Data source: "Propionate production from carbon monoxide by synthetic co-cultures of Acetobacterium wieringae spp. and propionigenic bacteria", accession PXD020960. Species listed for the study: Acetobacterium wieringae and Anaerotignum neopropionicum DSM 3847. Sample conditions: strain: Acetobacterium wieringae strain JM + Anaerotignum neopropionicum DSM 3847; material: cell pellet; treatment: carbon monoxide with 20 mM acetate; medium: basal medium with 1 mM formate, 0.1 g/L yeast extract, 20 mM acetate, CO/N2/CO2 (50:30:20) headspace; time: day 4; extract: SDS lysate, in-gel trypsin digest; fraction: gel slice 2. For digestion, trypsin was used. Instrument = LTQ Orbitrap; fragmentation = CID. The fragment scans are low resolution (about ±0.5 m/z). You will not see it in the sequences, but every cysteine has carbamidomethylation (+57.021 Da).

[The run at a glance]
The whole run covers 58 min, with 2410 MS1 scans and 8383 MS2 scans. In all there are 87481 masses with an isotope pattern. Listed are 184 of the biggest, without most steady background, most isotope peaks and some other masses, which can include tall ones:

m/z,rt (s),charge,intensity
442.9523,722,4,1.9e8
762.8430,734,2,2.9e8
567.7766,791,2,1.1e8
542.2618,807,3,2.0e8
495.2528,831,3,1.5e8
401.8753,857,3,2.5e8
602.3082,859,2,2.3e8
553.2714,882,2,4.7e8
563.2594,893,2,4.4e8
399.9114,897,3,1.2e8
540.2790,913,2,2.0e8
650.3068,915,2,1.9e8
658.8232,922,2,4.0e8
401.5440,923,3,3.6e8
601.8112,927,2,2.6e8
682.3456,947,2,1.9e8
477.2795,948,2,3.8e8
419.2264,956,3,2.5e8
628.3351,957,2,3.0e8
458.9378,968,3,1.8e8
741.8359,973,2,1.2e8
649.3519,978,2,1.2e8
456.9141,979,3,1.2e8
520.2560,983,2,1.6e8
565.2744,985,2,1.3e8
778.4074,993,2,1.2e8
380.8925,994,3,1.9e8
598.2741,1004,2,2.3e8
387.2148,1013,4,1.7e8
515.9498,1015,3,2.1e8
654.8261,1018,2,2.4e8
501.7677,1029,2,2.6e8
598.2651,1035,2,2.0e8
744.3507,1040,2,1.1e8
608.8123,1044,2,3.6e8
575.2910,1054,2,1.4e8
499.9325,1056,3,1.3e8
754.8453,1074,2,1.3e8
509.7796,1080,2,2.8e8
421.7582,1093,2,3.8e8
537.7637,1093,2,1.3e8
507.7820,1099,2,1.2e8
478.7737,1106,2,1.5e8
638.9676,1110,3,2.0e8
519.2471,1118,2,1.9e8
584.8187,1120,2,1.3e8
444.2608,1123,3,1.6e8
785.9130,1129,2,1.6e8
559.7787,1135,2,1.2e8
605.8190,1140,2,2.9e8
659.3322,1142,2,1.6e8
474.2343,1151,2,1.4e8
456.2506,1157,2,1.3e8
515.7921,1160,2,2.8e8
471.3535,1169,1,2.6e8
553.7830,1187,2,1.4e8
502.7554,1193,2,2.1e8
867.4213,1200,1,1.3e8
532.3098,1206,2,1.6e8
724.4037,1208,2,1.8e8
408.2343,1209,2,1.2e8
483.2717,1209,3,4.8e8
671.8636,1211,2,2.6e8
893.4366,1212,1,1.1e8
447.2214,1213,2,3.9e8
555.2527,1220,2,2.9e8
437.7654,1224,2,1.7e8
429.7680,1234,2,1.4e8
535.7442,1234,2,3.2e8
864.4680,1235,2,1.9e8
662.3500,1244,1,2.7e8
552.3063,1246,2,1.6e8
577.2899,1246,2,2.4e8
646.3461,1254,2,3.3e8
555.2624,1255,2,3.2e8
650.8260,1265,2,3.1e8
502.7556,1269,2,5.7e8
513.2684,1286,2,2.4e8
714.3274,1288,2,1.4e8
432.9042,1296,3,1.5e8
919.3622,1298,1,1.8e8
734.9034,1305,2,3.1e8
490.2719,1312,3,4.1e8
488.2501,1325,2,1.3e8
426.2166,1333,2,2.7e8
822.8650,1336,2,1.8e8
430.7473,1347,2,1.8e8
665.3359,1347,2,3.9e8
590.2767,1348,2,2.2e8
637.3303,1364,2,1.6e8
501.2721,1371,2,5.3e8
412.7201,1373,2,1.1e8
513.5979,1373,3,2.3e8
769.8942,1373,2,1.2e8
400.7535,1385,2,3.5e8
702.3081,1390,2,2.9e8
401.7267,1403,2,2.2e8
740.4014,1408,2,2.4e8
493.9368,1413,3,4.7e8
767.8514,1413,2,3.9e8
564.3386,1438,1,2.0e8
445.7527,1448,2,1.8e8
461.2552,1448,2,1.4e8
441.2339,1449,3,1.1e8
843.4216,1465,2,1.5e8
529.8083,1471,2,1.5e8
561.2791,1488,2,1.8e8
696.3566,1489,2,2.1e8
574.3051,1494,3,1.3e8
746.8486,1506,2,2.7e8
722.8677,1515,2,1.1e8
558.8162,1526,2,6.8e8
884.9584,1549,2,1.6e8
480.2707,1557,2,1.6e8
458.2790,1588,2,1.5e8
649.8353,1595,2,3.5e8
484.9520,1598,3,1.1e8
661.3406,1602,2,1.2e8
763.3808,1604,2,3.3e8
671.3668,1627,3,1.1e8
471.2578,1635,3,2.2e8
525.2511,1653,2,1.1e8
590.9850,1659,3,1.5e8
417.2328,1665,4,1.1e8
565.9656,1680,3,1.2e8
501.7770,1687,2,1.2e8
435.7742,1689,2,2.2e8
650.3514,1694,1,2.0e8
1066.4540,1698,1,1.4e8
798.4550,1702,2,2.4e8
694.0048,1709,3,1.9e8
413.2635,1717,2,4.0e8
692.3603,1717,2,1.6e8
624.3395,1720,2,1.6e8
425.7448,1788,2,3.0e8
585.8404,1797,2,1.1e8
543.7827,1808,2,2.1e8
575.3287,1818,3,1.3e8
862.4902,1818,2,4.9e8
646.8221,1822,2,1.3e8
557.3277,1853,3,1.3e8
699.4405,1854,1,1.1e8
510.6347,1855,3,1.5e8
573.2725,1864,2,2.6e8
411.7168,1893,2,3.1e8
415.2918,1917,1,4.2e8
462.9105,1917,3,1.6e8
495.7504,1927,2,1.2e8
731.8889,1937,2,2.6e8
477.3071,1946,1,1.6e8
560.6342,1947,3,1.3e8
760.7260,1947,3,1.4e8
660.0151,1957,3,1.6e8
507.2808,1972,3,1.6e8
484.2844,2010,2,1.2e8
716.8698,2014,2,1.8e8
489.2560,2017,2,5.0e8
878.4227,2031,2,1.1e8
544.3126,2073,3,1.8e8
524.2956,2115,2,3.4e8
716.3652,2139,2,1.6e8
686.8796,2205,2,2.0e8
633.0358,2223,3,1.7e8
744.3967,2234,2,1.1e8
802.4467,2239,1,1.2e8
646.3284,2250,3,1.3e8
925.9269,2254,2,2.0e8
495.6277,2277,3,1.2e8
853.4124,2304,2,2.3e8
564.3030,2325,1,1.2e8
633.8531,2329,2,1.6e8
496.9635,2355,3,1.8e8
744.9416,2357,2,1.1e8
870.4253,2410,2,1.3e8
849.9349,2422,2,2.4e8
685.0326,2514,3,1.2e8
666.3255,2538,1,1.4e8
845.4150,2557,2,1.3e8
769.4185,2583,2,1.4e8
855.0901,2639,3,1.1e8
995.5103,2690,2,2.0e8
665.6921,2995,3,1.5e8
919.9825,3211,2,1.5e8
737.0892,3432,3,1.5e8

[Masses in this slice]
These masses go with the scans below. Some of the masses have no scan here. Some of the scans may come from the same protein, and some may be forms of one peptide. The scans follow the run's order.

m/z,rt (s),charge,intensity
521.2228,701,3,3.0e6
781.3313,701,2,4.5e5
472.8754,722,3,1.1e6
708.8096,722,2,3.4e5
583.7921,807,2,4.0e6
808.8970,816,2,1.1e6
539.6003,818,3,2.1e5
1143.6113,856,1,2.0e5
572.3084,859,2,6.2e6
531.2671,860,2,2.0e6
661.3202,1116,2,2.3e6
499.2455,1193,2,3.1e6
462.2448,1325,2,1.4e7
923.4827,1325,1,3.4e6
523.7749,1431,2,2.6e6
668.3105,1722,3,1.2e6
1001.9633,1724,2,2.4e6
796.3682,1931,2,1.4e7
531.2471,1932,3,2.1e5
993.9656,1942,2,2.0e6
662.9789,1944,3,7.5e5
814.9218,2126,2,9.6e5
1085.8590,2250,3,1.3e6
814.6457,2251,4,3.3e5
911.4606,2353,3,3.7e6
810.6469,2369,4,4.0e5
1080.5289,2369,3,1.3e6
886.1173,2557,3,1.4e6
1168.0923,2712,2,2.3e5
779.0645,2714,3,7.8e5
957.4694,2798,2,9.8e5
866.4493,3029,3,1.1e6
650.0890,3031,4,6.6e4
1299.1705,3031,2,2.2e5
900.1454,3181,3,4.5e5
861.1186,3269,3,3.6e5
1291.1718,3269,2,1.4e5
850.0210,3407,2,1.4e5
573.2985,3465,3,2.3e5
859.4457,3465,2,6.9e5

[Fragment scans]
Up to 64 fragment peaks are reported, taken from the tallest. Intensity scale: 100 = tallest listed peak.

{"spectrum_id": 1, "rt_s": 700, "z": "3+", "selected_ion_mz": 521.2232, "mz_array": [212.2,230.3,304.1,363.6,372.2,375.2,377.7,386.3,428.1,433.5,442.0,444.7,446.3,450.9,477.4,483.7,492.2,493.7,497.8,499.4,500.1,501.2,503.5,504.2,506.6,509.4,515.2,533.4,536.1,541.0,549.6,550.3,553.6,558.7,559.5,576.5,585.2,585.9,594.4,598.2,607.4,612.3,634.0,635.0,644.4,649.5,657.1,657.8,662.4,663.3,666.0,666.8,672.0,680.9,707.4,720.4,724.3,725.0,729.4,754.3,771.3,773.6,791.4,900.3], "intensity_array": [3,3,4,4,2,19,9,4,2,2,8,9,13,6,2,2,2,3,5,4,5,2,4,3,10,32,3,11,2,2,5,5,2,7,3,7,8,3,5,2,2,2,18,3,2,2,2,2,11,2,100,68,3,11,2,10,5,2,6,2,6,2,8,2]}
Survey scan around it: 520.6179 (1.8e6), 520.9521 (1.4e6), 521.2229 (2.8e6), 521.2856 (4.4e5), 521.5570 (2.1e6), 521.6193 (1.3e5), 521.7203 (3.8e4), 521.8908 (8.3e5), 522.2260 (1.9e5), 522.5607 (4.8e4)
Candidate: NSM(ox)DHGIEESAAER - 99%
From: Chemotaxis protein CheA (cheA_1, A0A136WC50, Anaerotignum neopropionicum)
Matched peaks:
304.1 → y2
375.2 → y3
386.3 → b7++
446.3 → y4
450.9 → b8++
506.6 → b9-H2O++ or b9-NH3++
533.4 → y5
558.7 → b10++
585.2 → b11-H2O++
594.4 → b11++
607.4 → y11++
662.4 → y6
663.3 → y6 isotope
680.9 → y12++
724.3 → y13++
754.3 → b7-NH3
771.3 → b7
791.4 → y7
900.3 → b8

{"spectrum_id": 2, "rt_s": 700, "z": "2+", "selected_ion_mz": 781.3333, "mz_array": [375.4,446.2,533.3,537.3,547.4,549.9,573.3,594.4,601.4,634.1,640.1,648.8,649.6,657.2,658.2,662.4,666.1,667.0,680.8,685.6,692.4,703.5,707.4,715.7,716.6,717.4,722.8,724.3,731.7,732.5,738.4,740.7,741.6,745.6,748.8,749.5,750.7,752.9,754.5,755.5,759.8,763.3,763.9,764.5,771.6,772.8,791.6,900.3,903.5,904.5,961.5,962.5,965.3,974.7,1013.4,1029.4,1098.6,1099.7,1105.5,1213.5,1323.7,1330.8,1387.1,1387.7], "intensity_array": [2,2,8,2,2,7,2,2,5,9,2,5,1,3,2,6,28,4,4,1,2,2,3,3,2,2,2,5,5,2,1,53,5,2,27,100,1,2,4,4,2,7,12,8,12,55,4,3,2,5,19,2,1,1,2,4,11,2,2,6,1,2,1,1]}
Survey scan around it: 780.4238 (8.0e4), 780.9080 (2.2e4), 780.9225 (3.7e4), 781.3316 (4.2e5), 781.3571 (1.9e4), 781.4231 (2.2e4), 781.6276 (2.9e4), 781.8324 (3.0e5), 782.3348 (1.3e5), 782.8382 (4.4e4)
The same neutral mass as scan 1, at another charge and at about the same time. The peaks in common include scan 1's b7, b8, y5, y6, y7, y12++ and y13++.
Candidate: NSM(ox)DHGIEESAAER - 99%
From: Chemotaxis protein CheA (cheA_1, A0A136WC50, Anaerotignum neopropionicum)
Matched peaks:
533.3 → y5
601.4 → b5
662.4 → y6
680.8 → y12++
724.3 → y13++
771.6 → b7
791.6 → y7
900.3 → b8
904.5 → y8
961.5 → y9
962.5 → y9 isotope
1029.4 → b9
1098.6 → y10
1099.7 → y10 isotope
1213.5 → y11

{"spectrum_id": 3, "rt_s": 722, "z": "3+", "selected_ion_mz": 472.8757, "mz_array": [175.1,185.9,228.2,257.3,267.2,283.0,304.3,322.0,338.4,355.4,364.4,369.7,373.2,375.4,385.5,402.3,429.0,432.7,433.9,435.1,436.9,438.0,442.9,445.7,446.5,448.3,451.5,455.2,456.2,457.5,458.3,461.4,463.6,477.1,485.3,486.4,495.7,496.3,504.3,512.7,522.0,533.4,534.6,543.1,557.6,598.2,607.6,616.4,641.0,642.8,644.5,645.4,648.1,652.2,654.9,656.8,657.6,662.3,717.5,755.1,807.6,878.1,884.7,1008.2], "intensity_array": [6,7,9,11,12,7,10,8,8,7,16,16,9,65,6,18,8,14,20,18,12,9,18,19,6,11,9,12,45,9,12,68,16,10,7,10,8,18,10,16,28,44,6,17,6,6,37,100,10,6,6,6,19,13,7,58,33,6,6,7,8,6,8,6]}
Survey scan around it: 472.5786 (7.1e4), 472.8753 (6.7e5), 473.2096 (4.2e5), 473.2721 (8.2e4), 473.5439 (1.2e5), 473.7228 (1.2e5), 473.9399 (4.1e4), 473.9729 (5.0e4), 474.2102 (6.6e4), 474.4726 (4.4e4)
Candidate: NAM(ox)DHGLESAAER - 99%
From: Chemotaxis protein CheA (FXB42_08955, A0A5D0WPC7)
Matched peaks:
175.1 → y1
185.9 → b2
267.2 → y5++
304.3 → y2
322.0 → b6++
375.4 → y3
433.9 → b8-H2O++
442.9 → b8++
448.3 → b4
485.3 → y9++
486.4 → b9++
512.7 → b10-H2O++
522.0 → b10++
533.4 → y5
543.1 → y10++
616.4 → y11++
642.8 → y12-H2O++
652.2 → y12++
662.3 → y6

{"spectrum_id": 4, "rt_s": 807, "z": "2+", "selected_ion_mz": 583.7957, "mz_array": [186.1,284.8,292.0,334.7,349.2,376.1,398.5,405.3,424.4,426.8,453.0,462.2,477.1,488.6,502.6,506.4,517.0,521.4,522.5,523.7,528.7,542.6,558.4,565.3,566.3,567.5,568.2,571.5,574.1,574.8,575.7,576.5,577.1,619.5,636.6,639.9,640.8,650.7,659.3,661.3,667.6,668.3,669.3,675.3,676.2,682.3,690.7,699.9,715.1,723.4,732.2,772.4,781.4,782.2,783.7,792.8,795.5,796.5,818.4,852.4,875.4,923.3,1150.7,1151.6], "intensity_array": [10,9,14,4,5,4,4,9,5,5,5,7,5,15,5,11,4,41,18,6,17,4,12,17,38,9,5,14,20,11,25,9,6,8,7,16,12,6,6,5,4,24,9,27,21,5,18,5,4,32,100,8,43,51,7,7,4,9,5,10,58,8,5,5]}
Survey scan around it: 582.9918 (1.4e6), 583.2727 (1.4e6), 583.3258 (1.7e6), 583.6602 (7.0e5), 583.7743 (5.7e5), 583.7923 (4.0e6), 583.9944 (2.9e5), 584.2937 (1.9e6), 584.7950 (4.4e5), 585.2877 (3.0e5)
Candidate: YQGQALTTER - 99%
From: Nickel import system ATP-binding protein NikD (FXB42_09945, A0A5D0WKE2)
Matched peaks:
292.0 → b2
349.2 → b3
405.3 → y3
477.1 → b4
502.6 → y9++
506.4 → y4
574.8 → p-H2O++
575.7 → p-NH3++
619.5 → y5
661.3 → b6
690.7 → y6
818.4 → y7
875.4 → y8

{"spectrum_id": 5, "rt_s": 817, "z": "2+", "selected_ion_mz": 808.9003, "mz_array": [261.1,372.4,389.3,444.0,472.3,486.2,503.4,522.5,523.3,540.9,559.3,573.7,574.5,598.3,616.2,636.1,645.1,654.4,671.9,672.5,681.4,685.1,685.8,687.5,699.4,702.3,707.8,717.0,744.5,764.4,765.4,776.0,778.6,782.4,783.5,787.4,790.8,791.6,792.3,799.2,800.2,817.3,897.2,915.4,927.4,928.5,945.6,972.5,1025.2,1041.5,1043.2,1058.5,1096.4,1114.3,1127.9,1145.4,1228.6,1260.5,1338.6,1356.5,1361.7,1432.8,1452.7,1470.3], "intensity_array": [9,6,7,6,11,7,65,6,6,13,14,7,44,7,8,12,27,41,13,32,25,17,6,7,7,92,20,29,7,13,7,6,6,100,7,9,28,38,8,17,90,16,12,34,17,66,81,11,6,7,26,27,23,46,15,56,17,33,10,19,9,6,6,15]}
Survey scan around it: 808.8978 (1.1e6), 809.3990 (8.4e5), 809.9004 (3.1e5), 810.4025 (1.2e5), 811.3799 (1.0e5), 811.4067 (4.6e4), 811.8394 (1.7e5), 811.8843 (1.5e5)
Candidate: IAATDSLQN(deam)GAANQNK - 99%
From: Chemotaxis protein CheA (cheA_1, A0A136WC50, Anaerotignum neopropionicum)
Matched peaks:
261.1 → y2
389.3 → y3
472.3 → b5
486.2 → y4-NH3
503.4 → y4
559.3 → b6
574.5 → y5
645.1 → y6
654.4 → b7-H2O
672.5 → b7
681.4 → y13++
702.3 → y7
707.8 → y14-H2O++
717.0 → y14++
782.4 → b8-H2O
817.3 → y8
915.4 → b9
927.4 → y9-H2O
945.6 → y9
972.5 → b10
1041.5 → y10-NH3
1043.2 → b11
1058.5 → y10
1096.4 → b12-H2O
1114.3 → b12
1145.4 → y11
1228.6 → b13
1260.5 → y12
1338.6 → b14-H2O
1356.5 → b14
1361.7 → y13
1432.8 → y14
1452.7 → b15-H2O

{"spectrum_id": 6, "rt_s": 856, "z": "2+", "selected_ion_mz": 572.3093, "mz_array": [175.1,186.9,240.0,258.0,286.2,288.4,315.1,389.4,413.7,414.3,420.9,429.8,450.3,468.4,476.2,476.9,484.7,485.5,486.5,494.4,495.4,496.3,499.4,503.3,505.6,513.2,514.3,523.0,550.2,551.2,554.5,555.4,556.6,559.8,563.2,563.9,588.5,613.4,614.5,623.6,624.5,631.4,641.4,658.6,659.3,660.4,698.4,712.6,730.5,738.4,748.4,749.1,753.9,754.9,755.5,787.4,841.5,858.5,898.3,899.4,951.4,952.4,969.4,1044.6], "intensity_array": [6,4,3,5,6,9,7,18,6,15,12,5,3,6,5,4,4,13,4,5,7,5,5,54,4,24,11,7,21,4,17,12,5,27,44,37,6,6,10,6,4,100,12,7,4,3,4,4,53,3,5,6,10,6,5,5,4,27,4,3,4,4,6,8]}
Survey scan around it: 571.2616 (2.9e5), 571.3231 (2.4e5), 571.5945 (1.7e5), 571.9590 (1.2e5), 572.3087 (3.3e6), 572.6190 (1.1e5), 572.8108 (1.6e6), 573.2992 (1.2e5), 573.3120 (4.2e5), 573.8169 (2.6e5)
Candidate: VGEQVQNTIR - 99%
From: Nickel import system ATP-binding protein NikD (FXB42_09945, A0A5D0WKE2)
Matched peaks:
175.1 → y1
286.2 → b3
288.4 → y2
389.4 → y3
414.3 → b4
420.9 → y7-H2O++
429.8 → y7++
494.4 → y8++
495.4 → b5-H2O
503.3 → y4
523.0 → y9++
563.2 → p-H2O++
614.5 → y5-NH3
631.4 → y5
641.4 → b6
730.5 → y6
738.4 → b7-NH3
755.5 → b7
841.5 → y7-NH3
858.5 → y7
1044.6 → y9

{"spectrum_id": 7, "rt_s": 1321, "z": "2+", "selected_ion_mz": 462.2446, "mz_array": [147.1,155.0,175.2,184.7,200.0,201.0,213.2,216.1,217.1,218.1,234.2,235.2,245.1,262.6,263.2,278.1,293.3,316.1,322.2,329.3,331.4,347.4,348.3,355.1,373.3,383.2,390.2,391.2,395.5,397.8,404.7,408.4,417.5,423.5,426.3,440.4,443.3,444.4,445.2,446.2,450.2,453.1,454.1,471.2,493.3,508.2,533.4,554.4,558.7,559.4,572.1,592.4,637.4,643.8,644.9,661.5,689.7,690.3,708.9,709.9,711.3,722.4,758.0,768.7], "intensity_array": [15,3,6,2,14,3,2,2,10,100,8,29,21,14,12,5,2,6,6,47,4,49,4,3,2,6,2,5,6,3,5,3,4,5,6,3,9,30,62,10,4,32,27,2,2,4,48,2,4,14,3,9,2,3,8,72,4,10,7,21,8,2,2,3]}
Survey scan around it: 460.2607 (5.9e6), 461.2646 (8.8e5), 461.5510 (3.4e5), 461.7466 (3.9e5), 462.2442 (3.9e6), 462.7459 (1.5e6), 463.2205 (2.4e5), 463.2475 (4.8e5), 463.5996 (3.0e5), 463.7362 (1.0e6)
Candidate: DFQSVISK - 99%
From: Tryptophan synthase beta chain (trpB, A0A5D0WW25)
Matched peaks:
147.1 → y1
217.1 → y2-NH3
234.2 → y2
235.2 → a2
245.1 → b2-H2O
263.2 → b2
329.3 → y3-H2O
347.4 → y3
373.3 → b3-H2O
391.2 → b3
453.1 → p-H2O++
533.4 → y5
559.4 → b5-H2O
661.5 → y6
690.3 → b6

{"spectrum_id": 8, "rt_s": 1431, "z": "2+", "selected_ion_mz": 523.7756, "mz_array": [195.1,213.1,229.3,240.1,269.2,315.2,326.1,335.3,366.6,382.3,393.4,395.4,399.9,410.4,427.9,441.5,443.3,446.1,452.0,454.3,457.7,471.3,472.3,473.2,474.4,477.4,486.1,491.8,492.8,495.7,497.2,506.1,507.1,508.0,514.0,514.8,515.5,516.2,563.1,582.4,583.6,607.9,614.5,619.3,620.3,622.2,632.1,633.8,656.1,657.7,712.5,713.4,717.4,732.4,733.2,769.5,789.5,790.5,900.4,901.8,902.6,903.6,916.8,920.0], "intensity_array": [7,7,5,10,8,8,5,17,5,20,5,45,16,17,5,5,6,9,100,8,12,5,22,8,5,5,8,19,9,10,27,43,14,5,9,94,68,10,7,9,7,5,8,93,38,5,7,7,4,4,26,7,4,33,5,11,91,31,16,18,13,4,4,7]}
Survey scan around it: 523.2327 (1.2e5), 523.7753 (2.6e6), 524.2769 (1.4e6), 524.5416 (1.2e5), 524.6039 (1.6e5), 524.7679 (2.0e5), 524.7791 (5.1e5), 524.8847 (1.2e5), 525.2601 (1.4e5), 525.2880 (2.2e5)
Candidate: GSLGIFHGMK - 99%
From: Tryptophan synthase beta chain (trpB, A0A5D0WW25)
Matched peaks:
315.2 → b4
335.3 → y3
395.4 → y7++
410.4 → b5-H2O
452.0 → y8++
454.3 → y4-H2O
472.3 → y4
473.2 → y4 isotope
514.8 → p-H2O++
619.3 → y5
620.3 → y5 isotope
712.5 → b7
713.4 → b7 isotope
732.4 → y6
733.2 → y6 isotope
769.5 → b8
789.5 → y7
790.5 → y7 isotope
902.6 → y8
903.6 → y8 isotope

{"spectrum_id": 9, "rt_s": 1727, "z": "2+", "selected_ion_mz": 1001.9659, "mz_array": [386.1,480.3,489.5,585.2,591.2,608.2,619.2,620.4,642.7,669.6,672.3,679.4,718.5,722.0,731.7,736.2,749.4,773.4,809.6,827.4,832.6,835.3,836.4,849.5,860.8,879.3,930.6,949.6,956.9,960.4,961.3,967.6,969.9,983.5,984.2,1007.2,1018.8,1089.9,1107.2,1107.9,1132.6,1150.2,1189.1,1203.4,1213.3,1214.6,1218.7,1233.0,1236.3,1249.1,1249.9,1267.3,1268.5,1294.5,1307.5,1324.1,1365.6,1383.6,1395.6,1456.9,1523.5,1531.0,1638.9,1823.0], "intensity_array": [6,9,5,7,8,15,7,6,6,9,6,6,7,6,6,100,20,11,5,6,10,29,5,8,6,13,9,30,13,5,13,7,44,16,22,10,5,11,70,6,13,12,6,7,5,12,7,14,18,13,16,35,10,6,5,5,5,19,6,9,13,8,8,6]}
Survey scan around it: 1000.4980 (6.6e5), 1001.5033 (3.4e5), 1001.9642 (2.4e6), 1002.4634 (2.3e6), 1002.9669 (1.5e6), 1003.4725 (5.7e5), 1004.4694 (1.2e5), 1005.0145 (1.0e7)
Candidate: LTGNSFFESANVGAQDM(ox)AK - 99%
From: Autoinducer 2-binding protein LsrB (lsrB_2, A0A136WIS0, Anaerotignum neopropionicum)
Matched peaks:
386.1 → b4
480.3 → y4
591.2 → y5-NH3
608.2 → y5
679.4 → y6
736.2 → y7
749.4 → b7-H2O
835.3 → y8
836.4 → y8 isotope
879.3 → b8-NH3
949.6 → y9
983.5 → b9
1107.2 → y11
1150.2 → b11-H2O
1236.3 → y12
1267.3 → b12
1307.5 → b13-NH3
1365.6 → y13-H2O
1383.6 → y13
1395.6 → b14
1523.5 → b15
1638.9 → b16

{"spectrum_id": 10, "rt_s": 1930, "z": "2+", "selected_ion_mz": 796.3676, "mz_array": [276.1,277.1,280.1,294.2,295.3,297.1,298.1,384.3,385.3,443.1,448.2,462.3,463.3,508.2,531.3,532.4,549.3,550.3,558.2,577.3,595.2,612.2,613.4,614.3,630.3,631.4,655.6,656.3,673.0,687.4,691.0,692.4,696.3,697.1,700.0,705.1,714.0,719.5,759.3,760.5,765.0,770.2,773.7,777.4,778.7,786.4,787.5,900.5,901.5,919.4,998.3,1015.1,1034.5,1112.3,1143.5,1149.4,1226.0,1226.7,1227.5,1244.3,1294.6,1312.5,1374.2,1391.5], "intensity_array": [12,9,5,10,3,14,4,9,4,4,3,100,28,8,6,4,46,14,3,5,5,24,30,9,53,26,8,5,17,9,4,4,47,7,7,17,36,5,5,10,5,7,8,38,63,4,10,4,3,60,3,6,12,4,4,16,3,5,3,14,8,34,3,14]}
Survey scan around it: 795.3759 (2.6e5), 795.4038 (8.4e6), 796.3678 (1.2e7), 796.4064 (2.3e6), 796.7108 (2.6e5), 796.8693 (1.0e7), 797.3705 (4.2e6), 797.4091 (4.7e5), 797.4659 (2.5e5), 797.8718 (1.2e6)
Candidate: TVFTKDNIDDYNF - 99%
From: Autoinducer 2-binding protein LsrB (lsrB_2, A0A136WIS0, Anaerotignum neopropionicum)
Matched peaks:
280.1 → y2
443.1 → y3
549.3 → a5
558.2 → y4
577.3 → b5
673.0 → y5
687.4 → y11-H2O++
692.4 → b6
696.3 → y11++
714.0 → b12++
787.5 → p-H2O++
919.4 → b8
998.3 → y8-NH3
1034.5 → b9
1143.5 → y9
1149.4 → b10
1244.3 → y10
1294.6 → b11-H2O
1312.5 → b11
1391.5 → y11

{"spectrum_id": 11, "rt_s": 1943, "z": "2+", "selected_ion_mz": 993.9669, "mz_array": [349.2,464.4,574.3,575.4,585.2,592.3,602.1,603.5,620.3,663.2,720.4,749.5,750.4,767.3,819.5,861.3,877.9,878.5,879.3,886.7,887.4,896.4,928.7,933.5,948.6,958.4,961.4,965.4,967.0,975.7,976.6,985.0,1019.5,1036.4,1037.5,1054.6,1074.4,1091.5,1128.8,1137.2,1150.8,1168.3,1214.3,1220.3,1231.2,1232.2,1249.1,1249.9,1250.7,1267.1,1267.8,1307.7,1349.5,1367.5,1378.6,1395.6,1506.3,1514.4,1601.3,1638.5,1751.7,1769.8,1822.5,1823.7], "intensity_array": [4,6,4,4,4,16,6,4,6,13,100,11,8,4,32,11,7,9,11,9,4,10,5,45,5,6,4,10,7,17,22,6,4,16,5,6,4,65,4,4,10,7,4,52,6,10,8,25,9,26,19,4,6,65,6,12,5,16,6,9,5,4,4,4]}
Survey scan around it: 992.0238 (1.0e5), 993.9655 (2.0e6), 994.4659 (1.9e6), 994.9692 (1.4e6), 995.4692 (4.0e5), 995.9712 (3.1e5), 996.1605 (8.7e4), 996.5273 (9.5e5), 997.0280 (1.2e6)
Against scan 9, this peptide measures about 16.00 Da lighter. Shared peaks include that scan's b12, b14 and b16. Moved by the same mass: scan 9's y4 to 464.4, y5 to 592.3, y6 to 663.2, y7 to 720.4, y8 to 819.5.
Candidate: LTGNSFFESANVGAQDMAK - 99%
From: Autoinducer 2-binding protein LsrB (lsrB_2, A0A136WIS0, Anaerotignum neopropionicum)
Matched peaks:
349.2 → y3
464.4 → y4
574.3 → y5-H2O
592.3 → y5
620.3 → b6
663.2 → y6
720.4 → y7
749.5 → b7-H2O
767.3 → b7
819.5 → y8
878.5 → b8-H2O
879.3 → b8-NH3
886.7 → y17++
896.4 → b8
933.5 → y9
965.4 → b9-H2O
985.0 → p-H2O++
1036.4 → b10-H2O
1054.6 → b10
1074.4 → y11-NH3
1091.5 → y11
1220.3 → y12
1267.8 → b12
1307.7 → b13-NH3
1349.5 → y13-H2O
1367.5 → y13
1378.6 → b14-NH3
1395.6 → b14
1514.4 → y14
1638.5 → b16
1751.7 → b17-H2O
1769.8 → b17

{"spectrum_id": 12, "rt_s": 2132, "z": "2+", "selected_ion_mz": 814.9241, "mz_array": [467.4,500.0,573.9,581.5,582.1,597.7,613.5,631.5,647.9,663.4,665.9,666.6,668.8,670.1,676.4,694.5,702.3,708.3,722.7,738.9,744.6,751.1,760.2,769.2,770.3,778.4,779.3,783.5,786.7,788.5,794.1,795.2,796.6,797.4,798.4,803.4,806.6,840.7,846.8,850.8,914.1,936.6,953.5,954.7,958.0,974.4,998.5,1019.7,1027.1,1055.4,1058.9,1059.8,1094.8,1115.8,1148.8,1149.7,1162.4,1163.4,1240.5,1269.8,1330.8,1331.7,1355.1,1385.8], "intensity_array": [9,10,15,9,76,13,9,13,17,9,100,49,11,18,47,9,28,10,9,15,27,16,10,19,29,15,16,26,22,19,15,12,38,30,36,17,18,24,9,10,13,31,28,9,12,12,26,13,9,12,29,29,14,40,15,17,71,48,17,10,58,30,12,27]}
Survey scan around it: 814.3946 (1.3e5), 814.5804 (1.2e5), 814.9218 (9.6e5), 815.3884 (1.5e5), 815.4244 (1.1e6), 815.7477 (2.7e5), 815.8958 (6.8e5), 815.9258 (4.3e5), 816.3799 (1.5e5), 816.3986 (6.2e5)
Candidate: AGGLPAPELFPVEGM(ox)K - 99%
From: 2-aminoadipate transaminase (lysN_3, A0A136WI92, Anaerotignum neopropionicum)
Matched peaks:
467.4 → b6
582.1 → y10++
665.9 → y12++
676.4 → y6
751.1 → y14++
788.5 → b9-H2O
936.6 → y8
953.5 → b10
954.7 → b10 isotope
1149.7 → b12
1162.4 → y10
1163.4 → y10 isotope
1330.8 → y12
1331.7 → y12 isotope

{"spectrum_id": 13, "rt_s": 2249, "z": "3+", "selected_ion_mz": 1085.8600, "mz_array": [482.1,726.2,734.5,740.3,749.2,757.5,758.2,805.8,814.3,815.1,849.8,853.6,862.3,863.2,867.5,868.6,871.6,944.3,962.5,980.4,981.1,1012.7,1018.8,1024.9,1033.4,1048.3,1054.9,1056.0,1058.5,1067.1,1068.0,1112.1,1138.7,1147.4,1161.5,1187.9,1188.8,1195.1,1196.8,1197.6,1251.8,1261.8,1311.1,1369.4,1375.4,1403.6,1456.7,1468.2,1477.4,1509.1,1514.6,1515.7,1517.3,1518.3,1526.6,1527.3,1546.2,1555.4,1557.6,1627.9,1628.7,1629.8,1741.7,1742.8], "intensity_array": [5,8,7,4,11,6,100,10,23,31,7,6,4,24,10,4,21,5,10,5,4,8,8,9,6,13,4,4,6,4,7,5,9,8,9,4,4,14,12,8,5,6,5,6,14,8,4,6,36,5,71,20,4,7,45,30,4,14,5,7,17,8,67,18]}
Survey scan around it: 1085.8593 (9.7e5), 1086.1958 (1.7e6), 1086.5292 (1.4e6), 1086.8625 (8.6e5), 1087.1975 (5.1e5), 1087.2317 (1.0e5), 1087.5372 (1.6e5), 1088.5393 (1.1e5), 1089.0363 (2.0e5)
Candidate: THTDIDAIICNDSTALPGQAQAVENLGM(ox)VGK - 99%
From: Autoinducer 2-binding protein LsrB (lsrB_2, A0A136WIS0, Anaerotignum neopropionicum)
Matched peaks:
734.5 → y7
749.2 → y15-H2O++ or y15-NH3++
758.2 → y15++
814.3 → y16++
849.8 → y17++
862.3 → b16-H2O++
863.2 → y8
867.5 → b8
868.6 → b8 isotope
871.6 → b16++
962.5 → y9
980.4 → b9
1012.7 → b19++
1033.4 → y10
1048.3 → b20++
1058.5 → y21++
1112.1 → b21++
1138.7 → y22++ or b22-H2O++
1147.4 → b22++
1161.5 → y11
1195.1 → y23++
1196.8 → b23++
1251.8 → y24++
1261.8 → b24++
1369.4 → b12
1375.4 → b26++
1403.6 → b27++
1456.7 → b13
1468.2 → b28-H2O++
1477.4 → b28++
1509.1 → y29++
1514.6 → y15
1515.7 → y15 isotope
1526.6 → b29++
1546.2 → b30-H2O++
1555.4 → b30++
1557.6 → b14
1627.9 → y16
1628.7 → b15
1629.8 → b15 isotope
1741.7 → b16
1742.8 → b16 isotope

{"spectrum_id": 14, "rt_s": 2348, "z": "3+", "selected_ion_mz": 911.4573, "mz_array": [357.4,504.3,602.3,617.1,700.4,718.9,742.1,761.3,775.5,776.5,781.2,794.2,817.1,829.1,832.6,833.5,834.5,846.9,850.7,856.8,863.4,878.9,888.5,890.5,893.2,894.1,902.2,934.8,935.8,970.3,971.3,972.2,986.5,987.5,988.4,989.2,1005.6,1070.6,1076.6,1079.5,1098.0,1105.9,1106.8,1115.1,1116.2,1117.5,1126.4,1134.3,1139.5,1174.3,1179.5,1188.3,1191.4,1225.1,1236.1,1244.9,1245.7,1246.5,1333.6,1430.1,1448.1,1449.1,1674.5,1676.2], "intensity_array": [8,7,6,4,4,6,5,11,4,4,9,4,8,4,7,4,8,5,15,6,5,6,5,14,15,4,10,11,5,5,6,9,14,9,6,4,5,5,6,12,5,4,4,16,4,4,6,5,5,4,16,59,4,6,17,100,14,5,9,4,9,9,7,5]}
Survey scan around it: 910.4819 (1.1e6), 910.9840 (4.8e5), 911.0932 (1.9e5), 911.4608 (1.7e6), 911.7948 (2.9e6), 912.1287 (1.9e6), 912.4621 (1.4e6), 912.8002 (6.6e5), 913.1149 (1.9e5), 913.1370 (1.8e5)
Candidate: KADESAPVSSEGAAVADASDISVAFIPK - 90%
From: Autoinducer 2-binding protein LsrB (lsrB_2, A0A136WIS0, Anaerotignum neopropionicum)
Matched peaks:
504.3 → y4
602.3 → b6
700.4 → b15++
761.3 → y7
781.2 → b8-NH3
829.1 → b18++
863.4 → b19-H2O++
972.2 → b10
986.5 → b21++
1076.6 → y10
1079.5 → b23++
1115.1 → b24++
1179.5 → b25-H2O++
1188.3 → b25++
1236.1 → b26-H2O++
1244.9 → b26++
1333.6 → y13

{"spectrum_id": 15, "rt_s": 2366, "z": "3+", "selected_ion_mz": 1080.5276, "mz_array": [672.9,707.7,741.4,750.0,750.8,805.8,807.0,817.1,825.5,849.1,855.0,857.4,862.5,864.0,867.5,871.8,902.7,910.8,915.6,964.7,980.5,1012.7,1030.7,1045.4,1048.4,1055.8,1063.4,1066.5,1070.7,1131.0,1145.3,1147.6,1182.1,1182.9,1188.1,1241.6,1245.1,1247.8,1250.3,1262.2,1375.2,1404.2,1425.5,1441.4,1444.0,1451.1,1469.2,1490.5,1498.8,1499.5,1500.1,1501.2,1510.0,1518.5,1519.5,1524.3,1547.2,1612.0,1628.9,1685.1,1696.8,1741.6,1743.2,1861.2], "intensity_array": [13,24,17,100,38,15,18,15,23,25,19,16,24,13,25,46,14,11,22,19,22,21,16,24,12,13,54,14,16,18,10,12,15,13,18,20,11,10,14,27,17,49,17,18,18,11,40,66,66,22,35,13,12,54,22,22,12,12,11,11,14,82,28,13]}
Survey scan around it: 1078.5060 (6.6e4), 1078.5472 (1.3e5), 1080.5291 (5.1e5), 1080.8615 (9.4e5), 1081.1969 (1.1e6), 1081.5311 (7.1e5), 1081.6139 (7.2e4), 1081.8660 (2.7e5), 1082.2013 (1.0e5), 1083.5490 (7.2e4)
Relative to scan 13, the neutral mass is about 16.00 Da lighter. Recurring here: that scan's b8, b9, b16, b16++, b19++, b20++, b22++ and b26++. Shifted by that mass, divided by the ion's charge: that scan's b28++ to 1469.2, b29++ to 1518.5, b30++ to 1547.2, y15 to 1498.8, y15++ to 750.0.
Candidate: THTDIDAIICNDSTALPGQAQAVENLGMVGK - 90%
From: Autoinducer 2-binding protein LsrB (lsrB_2, A0A136WIS0, Anaerotignum neopropionicum)
Matched peaks:
672.9 → y13++
750.0 → y15++
862.5 → b16-H2O++
867.5 → b8
871.8 → b16++
980.5 → b9
1012.7 → b19++
1048.4 → b20++
1131.0 → y22++
1147.6 → b22++
1188.1 → b23-H2O++
1375.2 → b26++
1451.1 → y28++
1469.2 → b28++
1498.8 → y15
1518.5 → b29++
1547.2 → b30++
1612.0 → y16
1741.6 → b16

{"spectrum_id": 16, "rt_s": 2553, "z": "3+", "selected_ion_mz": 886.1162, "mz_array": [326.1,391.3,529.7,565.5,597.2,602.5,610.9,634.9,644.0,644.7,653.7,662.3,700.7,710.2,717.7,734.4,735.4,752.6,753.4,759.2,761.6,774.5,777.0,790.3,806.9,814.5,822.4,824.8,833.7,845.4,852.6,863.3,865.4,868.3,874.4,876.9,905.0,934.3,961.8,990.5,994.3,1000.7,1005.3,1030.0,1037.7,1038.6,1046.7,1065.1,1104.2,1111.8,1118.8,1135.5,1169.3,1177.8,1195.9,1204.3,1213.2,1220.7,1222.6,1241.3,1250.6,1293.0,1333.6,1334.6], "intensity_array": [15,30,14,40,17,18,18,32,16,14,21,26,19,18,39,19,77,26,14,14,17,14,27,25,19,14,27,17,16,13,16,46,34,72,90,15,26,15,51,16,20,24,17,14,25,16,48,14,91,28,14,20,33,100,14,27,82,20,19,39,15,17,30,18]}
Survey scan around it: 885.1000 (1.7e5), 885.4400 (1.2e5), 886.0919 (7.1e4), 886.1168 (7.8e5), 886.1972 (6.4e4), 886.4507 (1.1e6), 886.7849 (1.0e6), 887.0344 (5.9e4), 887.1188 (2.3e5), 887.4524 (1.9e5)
Candidate: NGIQTDIDHILITSGSQQGLDFAGR - 99%
From: 2-aminoadipate transaminase (lysN_3, A0A136WI92, Anaerotignum neopropionicum)
Matched peaks:
565.5 → y5
610.9 → b11++
662.3 → y13++
717.7 → b13++
735.4 → y7
752.6 → b14-H2O++
761.6 → b14++
790.3 → b15++
833.7 → b16++
845.4 → y8-H2O
863.3 → y8
961.8 → b18++
994.3 → b9
1037.7 → b20-H2O++
1046.7 → b20++
1104.2 → b21++
1135.5 → y11
1177.8 → b22++
1204.3 → b23-H2O++
1213.2 → b23++
1220.7 → b11
1222.6 → y12
1333.6 → b12
1334.6 → b12 isotope

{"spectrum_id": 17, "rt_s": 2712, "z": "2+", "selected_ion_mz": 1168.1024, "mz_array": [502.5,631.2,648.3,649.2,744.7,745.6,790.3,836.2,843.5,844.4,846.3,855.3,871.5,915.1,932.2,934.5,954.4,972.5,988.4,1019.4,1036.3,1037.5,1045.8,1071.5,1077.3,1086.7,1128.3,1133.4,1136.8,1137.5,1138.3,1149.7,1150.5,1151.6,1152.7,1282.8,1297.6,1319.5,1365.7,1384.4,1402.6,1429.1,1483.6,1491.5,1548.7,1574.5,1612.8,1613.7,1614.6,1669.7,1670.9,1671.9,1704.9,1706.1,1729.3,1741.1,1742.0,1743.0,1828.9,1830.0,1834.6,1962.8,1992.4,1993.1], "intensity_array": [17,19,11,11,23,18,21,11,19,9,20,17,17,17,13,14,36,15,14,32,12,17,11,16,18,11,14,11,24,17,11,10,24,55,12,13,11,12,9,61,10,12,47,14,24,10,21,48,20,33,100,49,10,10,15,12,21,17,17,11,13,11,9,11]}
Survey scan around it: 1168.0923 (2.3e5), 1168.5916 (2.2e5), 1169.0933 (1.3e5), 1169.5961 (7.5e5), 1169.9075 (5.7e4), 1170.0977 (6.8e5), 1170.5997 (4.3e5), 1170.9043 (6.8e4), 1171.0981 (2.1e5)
Candidate: VFNFSAGPSM(ox)LPVEVLEQAQR - 90%
From: Phosphoserine aminotransferase (serC, A0A136WHW9, Anaerotignum neopropionicum)
Matched peaks:
502.5 → y4
631.2 → y5
648.3 → b6-H2O
843.5 → y7
844.4 → y7 isotope
954.4 → y8-H2O
972.5 → y8
1036.3 → b10-H2O or y19-H2O++
1037.5 → b10-NH3
1071.5 → y9
1150.5 → b11-NH3 or y10-H2O
1151.6 → y10-NH3
1152.7 → y10-NH3 isotope
1612.8 → y14
1669.7 → y15
1704.9 → b16

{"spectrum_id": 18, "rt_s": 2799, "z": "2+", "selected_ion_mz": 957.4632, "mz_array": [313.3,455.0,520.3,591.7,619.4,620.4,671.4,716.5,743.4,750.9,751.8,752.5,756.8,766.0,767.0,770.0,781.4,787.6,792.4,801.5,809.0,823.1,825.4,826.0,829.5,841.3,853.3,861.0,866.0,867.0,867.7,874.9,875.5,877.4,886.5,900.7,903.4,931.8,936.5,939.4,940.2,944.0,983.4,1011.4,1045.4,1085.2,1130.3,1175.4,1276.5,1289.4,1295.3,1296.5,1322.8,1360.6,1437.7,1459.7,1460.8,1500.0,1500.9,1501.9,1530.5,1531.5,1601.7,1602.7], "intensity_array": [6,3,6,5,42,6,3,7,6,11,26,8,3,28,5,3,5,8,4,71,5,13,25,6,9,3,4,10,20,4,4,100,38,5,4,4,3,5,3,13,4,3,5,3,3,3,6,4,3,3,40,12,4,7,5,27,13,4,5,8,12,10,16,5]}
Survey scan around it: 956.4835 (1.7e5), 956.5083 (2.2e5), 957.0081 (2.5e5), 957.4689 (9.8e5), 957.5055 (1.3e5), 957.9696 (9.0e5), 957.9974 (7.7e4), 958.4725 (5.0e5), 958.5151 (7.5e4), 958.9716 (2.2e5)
Candidate: RAEYVPITDDEAVAAFF - 99%
From: Tryptophan synthase beta chain (trpB, A0A5D0WW25)
Matched peaks:
313.3 → y2
455.0 → y4
520.3 → b4
619.4 → b5
620.4 → b5 isotope
716.5 → b6
766.0 → b14++
801.5 → b15++ or a7
829.5 → b7
866.0 → b16-H2O++
874.9 → b16++
1045.4 → b9
1289.4 → b11
1295.3 → y12
1296.5 → y12 isotope
1360.6 → b12
1459.7 → b13
1460.8 → b13 isotope
1530.5 → b14
1531.5 → b14 isotope
1601.7 → b15
1602.7 → b15 isotope

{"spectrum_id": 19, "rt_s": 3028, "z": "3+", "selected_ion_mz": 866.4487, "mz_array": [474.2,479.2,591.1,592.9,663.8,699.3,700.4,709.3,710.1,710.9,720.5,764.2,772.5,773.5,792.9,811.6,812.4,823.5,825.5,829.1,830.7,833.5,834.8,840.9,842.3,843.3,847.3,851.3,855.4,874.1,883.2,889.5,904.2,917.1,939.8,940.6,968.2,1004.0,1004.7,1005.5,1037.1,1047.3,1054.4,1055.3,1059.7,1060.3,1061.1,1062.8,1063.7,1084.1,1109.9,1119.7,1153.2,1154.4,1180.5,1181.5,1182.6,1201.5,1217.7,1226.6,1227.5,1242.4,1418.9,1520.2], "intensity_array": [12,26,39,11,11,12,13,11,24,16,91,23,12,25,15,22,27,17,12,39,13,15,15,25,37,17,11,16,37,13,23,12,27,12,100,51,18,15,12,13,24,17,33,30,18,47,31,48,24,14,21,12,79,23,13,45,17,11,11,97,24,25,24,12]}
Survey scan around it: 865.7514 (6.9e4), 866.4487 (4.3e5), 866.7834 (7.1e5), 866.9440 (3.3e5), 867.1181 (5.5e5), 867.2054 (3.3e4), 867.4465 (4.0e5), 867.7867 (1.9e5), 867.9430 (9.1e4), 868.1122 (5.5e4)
Candidate: VFLNPGDVVLM(ox)ESPSYLGAINAFK - 90%
From: 2-aminoadipate transaminase (lysN_3, A0A136WI92, Anaerotignum neopropionicum)
Matched peaks:
474.2 → b4
479.2 → y4
591.1 → y11++
699.3 → y13++
700.4 → b13-H2O++
709.3 → b13++
720.5 → y7
772.5 → y14++
829.1 → y15++
833.5 → y8
842.3 → b8
843.3 → b8 isotope
874.1 → b16-H2O++
883.2 → b16++
939.8 → b17++
968.2 → b18++
1004.0 → b19++
1054.4 → b10
1060.3 → b20++
1062.8 → y20++
1119.7 → y21++
1180.5 → y11
1201.5 → b11
1226.6 → b23++

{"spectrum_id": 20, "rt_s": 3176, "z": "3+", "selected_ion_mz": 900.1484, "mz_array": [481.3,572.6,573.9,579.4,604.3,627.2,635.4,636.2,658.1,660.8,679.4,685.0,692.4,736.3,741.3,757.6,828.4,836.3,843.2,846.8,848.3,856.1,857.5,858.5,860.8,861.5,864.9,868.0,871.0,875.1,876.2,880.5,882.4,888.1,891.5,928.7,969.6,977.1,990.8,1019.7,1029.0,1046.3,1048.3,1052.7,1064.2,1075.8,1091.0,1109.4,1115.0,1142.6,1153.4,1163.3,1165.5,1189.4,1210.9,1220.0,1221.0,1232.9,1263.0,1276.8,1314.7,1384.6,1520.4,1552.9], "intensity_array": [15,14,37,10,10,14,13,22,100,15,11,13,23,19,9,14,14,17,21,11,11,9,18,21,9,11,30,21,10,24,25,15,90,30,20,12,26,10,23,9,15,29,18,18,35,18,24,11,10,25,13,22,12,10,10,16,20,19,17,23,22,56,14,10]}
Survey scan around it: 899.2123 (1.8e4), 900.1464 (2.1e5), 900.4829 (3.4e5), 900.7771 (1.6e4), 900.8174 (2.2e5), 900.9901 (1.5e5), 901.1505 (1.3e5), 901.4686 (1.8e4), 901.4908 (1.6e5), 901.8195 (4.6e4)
Candidate: LTAQPDIISFAGGLPAPELFPVEGMK - 60%; or none of these - 40%
From: 2-aminoadipate transaminase (lysN_3, A0A136WI92, Anaerotignum neopropionicum), if the peptide is right
Matched peaks:
573.9 → y10++
636.2 → b13++
658.1 → y12++
741.3 → b15++
880.5 → y17++
1276.8 → b25++
1314.7 → y12
1384.6 → b14
1552.9 → b16

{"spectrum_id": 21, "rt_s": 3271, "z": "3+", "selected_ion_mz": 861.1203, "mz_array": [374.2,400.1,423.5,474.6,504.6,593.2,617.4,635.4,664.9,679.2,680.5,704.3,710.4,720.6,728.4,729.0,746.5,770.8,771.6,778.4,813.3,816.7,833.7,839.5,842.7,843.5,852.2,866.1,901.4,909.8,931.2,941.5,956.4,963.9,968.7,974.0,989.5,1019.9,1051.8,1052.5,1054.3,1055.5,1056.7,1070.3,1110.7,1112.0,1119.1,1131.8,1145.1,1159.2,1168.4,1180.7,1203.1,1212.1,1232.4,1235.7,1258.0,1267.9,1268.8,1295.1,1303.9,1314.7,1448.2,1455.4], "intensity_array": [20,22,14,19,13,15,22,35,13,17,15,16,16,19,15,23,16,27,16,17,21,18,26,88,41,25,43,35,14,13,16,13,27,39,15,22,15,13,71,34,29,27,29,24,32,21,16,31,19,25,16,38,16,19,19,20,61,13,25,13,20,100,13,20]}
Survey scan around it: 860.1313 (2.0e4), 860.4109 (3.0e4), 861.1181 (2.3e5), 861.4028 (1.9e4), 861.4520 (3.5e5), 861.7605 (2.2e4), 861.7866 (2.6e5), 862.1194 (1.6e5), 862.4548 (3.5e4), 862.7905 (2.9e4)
Against scan 19, this peptide measures about 15.99 Da lighter. The peaks in common include scan 19's b8, y7, y8 and y11. Moved by the same mass, divided by the ion's charge: scan 19's b20++ to 1052.5, y21++ to 1112.0.
Candidate: VFLNPGDVVLMESPSYLGAINAFK - 90%
From: 2-aminoadipate transaminase (lysN_3, A0A136WI92, Anaerotignum neopropionicum)
Matched peaks:
720.6 → y7
833.7 → y8
842.7 → b8
843.5 → b8 isotope
866.1 → b16-H2O++
941.5 → b9
1052.5 → b20++
1112.0 → y21++
1168.4 → y22++
1180.7 → y11
1267.9 → y12
1314.7 → b12

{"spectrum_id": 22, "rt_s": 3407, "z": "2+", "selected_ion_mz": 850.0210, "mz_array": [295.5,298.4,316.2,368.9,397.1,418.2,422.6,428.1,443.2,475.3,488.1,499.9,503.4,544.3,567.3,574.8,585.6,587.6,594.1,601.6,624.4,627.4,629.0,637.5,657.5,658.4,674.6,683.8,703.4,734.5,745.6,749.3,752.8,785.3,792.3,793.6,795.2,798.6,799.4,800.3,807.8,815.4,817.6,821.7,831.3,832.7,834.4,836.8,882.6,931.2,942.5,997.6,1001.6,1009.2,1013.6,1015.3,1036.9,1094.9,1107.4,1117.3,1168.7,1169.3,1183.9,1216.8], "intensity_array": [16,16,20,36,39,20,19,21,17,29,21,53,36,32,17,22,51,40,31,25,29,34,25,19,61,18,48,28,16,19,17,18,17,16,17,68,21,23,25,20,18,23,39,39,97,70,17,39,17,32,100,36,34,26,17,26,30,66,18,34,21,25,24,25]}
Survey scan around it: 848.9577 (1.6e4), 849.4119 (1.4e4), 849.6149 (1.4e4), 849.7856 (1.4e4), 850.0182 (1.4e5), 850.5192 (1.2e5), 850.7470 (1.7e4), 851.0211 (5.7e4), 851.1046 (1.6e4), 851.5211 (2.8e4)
Candidate: ALFIASVDPLSLAILR - 35%; or none of these - 65%
From: Probable glycine dehydrogenase (decarboxylating) subunit 1 (gcvPA, A0A5D0WJN6), if the peptide is right
Matched peaks:
585.6 → y5
817.6 → b8
882.6 → y8
997.6 → y9
1183.9 → y11

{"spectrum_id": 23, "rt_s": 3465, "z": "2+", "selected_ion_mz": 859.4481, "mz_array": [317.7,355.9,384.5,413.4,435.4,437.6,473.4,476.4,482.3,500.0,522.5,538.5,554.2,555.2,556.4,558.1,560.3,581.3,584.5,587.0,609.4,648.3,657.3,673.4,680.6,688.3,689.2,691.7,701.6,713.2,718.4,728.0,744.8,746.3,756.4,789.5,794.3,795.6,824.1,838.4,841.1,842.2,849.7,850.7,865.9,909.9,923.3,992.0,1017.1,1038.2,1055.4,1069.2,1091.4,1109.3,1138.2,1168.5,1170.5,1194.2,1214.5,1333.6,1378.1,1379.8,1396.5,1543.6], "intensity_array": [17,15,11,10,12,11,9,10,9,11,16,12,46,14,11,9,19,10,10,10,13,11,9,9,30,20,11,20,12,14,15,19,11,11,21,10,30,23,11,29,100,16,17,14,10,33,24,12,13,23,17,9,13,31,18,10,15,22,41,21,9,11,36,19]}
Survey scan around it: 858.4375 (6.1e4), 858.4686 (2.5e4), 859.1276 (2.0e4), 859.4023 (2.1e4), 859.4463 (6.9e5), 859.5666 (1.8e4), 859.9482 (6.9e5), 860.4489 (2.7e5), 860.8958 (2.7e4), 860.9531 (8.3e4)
Candidate: ASLLYDFLDASSLFR - 99%
From: Phosphoserine aminotransferase (serC, A0A136WHW9, Anaerotignum neopropionicum)
Matched peaks:
609.4 → y5
824.1 → y14++
923.3 → b8
1038.2 → b9
1055.4 → y9
1091.4 → b10-H2O
1109.3 → b10
1170.5 → y10
1333.6 → y11
1396.5 → b13
1543.6 → b14

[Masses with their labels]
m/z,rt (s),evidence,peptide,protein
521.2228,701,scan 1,NSM(ox)DHGIEESAAER,Chemotaxis protein CheA (A0A136WC50)
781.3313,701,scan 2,NSM(ox)DHGIEESAAER,Chemotaxis protein CheA (A0A136WC50)
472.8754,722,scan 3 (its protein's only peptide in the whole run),NAM(ox)DHGLESAAER,Chemotaxis protein CheA (A0A5D0WPC7) (rests on one peptide)
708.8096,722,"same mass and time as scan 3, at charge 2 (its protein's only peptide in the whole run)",NAM(ox)DHGLESAAER,Chemotaxis protein CheA (A0A5D0WPC7) (rests on one peptide)
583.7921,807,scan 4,YQGQALTTER,Nickel import system ATP-binding protein NikD (A0A5D0WKE2)
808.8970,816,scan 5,IAATDSLQN(deam)GAANQNK,Chemotaxis protein CheA (A0A136WC50)
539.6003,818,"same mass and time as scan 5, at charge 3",IAATDSLQN(deam)GAANQNK,Chemotaxis protein CheA (A0A136WC50)
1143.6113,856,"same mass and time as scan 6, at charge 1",VGEQVQNTIR,Nickel import system ATP-binding protein NikD (A0A5D0WKE2)
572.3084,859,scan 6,VGEQVQNTIR,Nickel import system ATP-binding protein NikD (A0A5D0WKE2)
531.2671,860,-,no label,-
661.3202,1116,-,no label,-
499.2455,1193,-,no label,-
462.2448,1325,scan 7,DFQSVISK,trpB
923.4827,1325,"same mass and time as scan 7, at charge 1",DFQSVISK,trpB
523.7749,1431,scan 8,GSLGIFHGMK,trpB
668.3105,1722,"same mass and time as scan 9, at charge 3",LTGNSFFESANVGAQDM(ox)AK,Autoinducer 2-binding protein LsrB (A0A136WIS0)
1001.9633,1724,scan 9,LTGNSFFESANVGAQDM(ox)AK,Autoinducer 2-binding protein LsrB (A0A136WIS0)
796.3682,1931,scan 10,TVFTKDNIDDYNF,Autoinducer 2-binding protein LsrB (A0A136WIS0)
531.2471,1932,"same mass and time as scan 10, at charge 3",TVFTKDNIDDYNF,Autoinducer 2-binding protein LsrB (A0A136WIS0)
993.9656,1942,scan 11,LTGNSFFESANVGAQDMAK,Autoinducer 2-binding protein LsrB (A0A136WIS0)
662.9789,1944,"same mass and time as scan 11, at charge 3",LTGNSFFESANVGAQDMAK,Autoinducer 2-binding protein LsrB (A0A136WIS0)
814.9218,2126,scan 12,AGGLPAPELFPVEGM(ox)K,2-aminoadipate transaminase (A0A136WI92)
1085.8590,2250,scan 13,THTDIDAIICNDSTALPGQAQAVENLGM(ox)VGK,Autoinducer 2-binding protein LsrB (A0A136WIS0)
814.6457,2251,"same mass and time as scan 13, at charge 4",THTDIDAIICNDSTALPGQAQAVENLGM(ox)VGK,Autoinducer 2-binding protein LsrB (A0A136WIS0)
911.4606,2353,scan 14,KADESAPVSSEGAAVADASDISVAFIPK,Autoinducer 2-binding protein LsrB (A0A136WIS0)
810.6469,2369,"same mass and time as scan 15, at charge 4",THTDIDAIICNDSTALPGQAQAVENLGMVGK,Autoinducer 2-binding protein LsrB (A0A136WIS0)
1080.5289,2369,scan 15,THTDIDAIICNDSTALPGQAQAVENLGMVGK,Autoinducer 2-binding protein LsrB (A0A136WIS0)
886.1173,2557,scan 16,NGIQTDIDHILITSGSQQGLDFAGR,2-aminoadipate transaminase (A0A136WI92)
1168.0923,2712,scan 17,VFNFSAGPSM(ox)LPVEVLEQAQR,serC
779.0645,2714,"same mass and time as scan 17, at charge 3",VFNFSAGPSM(ox)LPVEVLEQAQR,serC
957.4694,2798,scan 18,RAEYVPITDDEAVAAFF,trpB
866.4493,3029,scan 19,VFLNPGDVVLM(ox)ESPSYLGAINAFK,2-aminoadipate transaminase (A0A136WI92)
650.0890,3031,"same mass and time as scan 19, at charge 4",VFLNPGDVVLM(ox)ESPSYLGAINAFK,2-aminoadipate transaminase (A0A136WI92)
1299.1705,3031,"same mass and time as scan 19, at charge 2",VFLNPGDVVLM(ox)ESPSYLGAINAFK,2-aminoadipate transaminase (A0A136WI92)
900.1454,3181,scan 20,LTAQPDIISFAGGLPAPELFPVEGMK (uncertain),"2-aminoadipate transaminase (A0A136WI92), if the peptide is right"
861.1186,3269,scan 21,VFLNPGDVVLMESPSYLGAINAFK,2-aminoadipate transaminase (A0A136WI92)
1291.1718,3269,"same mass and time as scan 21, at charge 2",VFLNPGDVVLMESPSYLGAINAFK,2-aminoadipate transaminase (A0A136WI92)
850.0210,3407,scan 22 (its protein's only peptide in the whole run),ALFIASVDPLSLAILR (only a guess),"gcvPA, if the peptide is right (rests on one peptide)"
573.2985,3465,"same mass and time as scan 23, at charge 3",ASLLYDFLDASSLFR,serC
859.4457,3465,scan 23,ASLLYDFLDASSLFR,serC

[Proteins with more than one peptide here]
- Scans 1, 2 and 5: 2 peptides of Chemotaxis protein CheA (cheA_1, A0A136WC50, Anaerotignum neopropionicum). These scans cover residues 270-285 and 420-433 of its 695 residues.
- Scans 4 and 6: 2 peptides of Nickel import system ATP-binding protein NikD (FXB42_09945, A0A5D0WKE2). These scans cover residues 101-110 and 135-144 of its 334 residues.
- Scans 7, 8 and 18: 3 peptides of Tryptophan synthase beta chain (trpB, A0A5D0WW25). These scans cover residues 201-208, 272-281 and 319-335 of its 394 residues.
- Scans 9, 10, 11, 13, 14 and 15: 4 peptides of Autoinducer 2-binding protein LsrB (lsrB_2, A0A136WIS0, Anaerotignum neopropionicum). These scans cover residues 26-72, 233-263 and 353-365 of its 365 residues.
- Scans 12, 16, 19 and 21: 3 peptides of 2-aminoadipate transaminase (lysN_3, A0A136WI92, Anaerotignum neopropionicum). These scans cover residues 32-47 and 85-133 of its 394 residues. Scan 20 may belong here too.
- Scans 17 and 23: 2 peptides of Phosphoserine aminotransferase (serC, A0A136WHW9, Anaerotignum neopropionicum). These scans cover residues 5-25 and 272-286 of its 361 residues.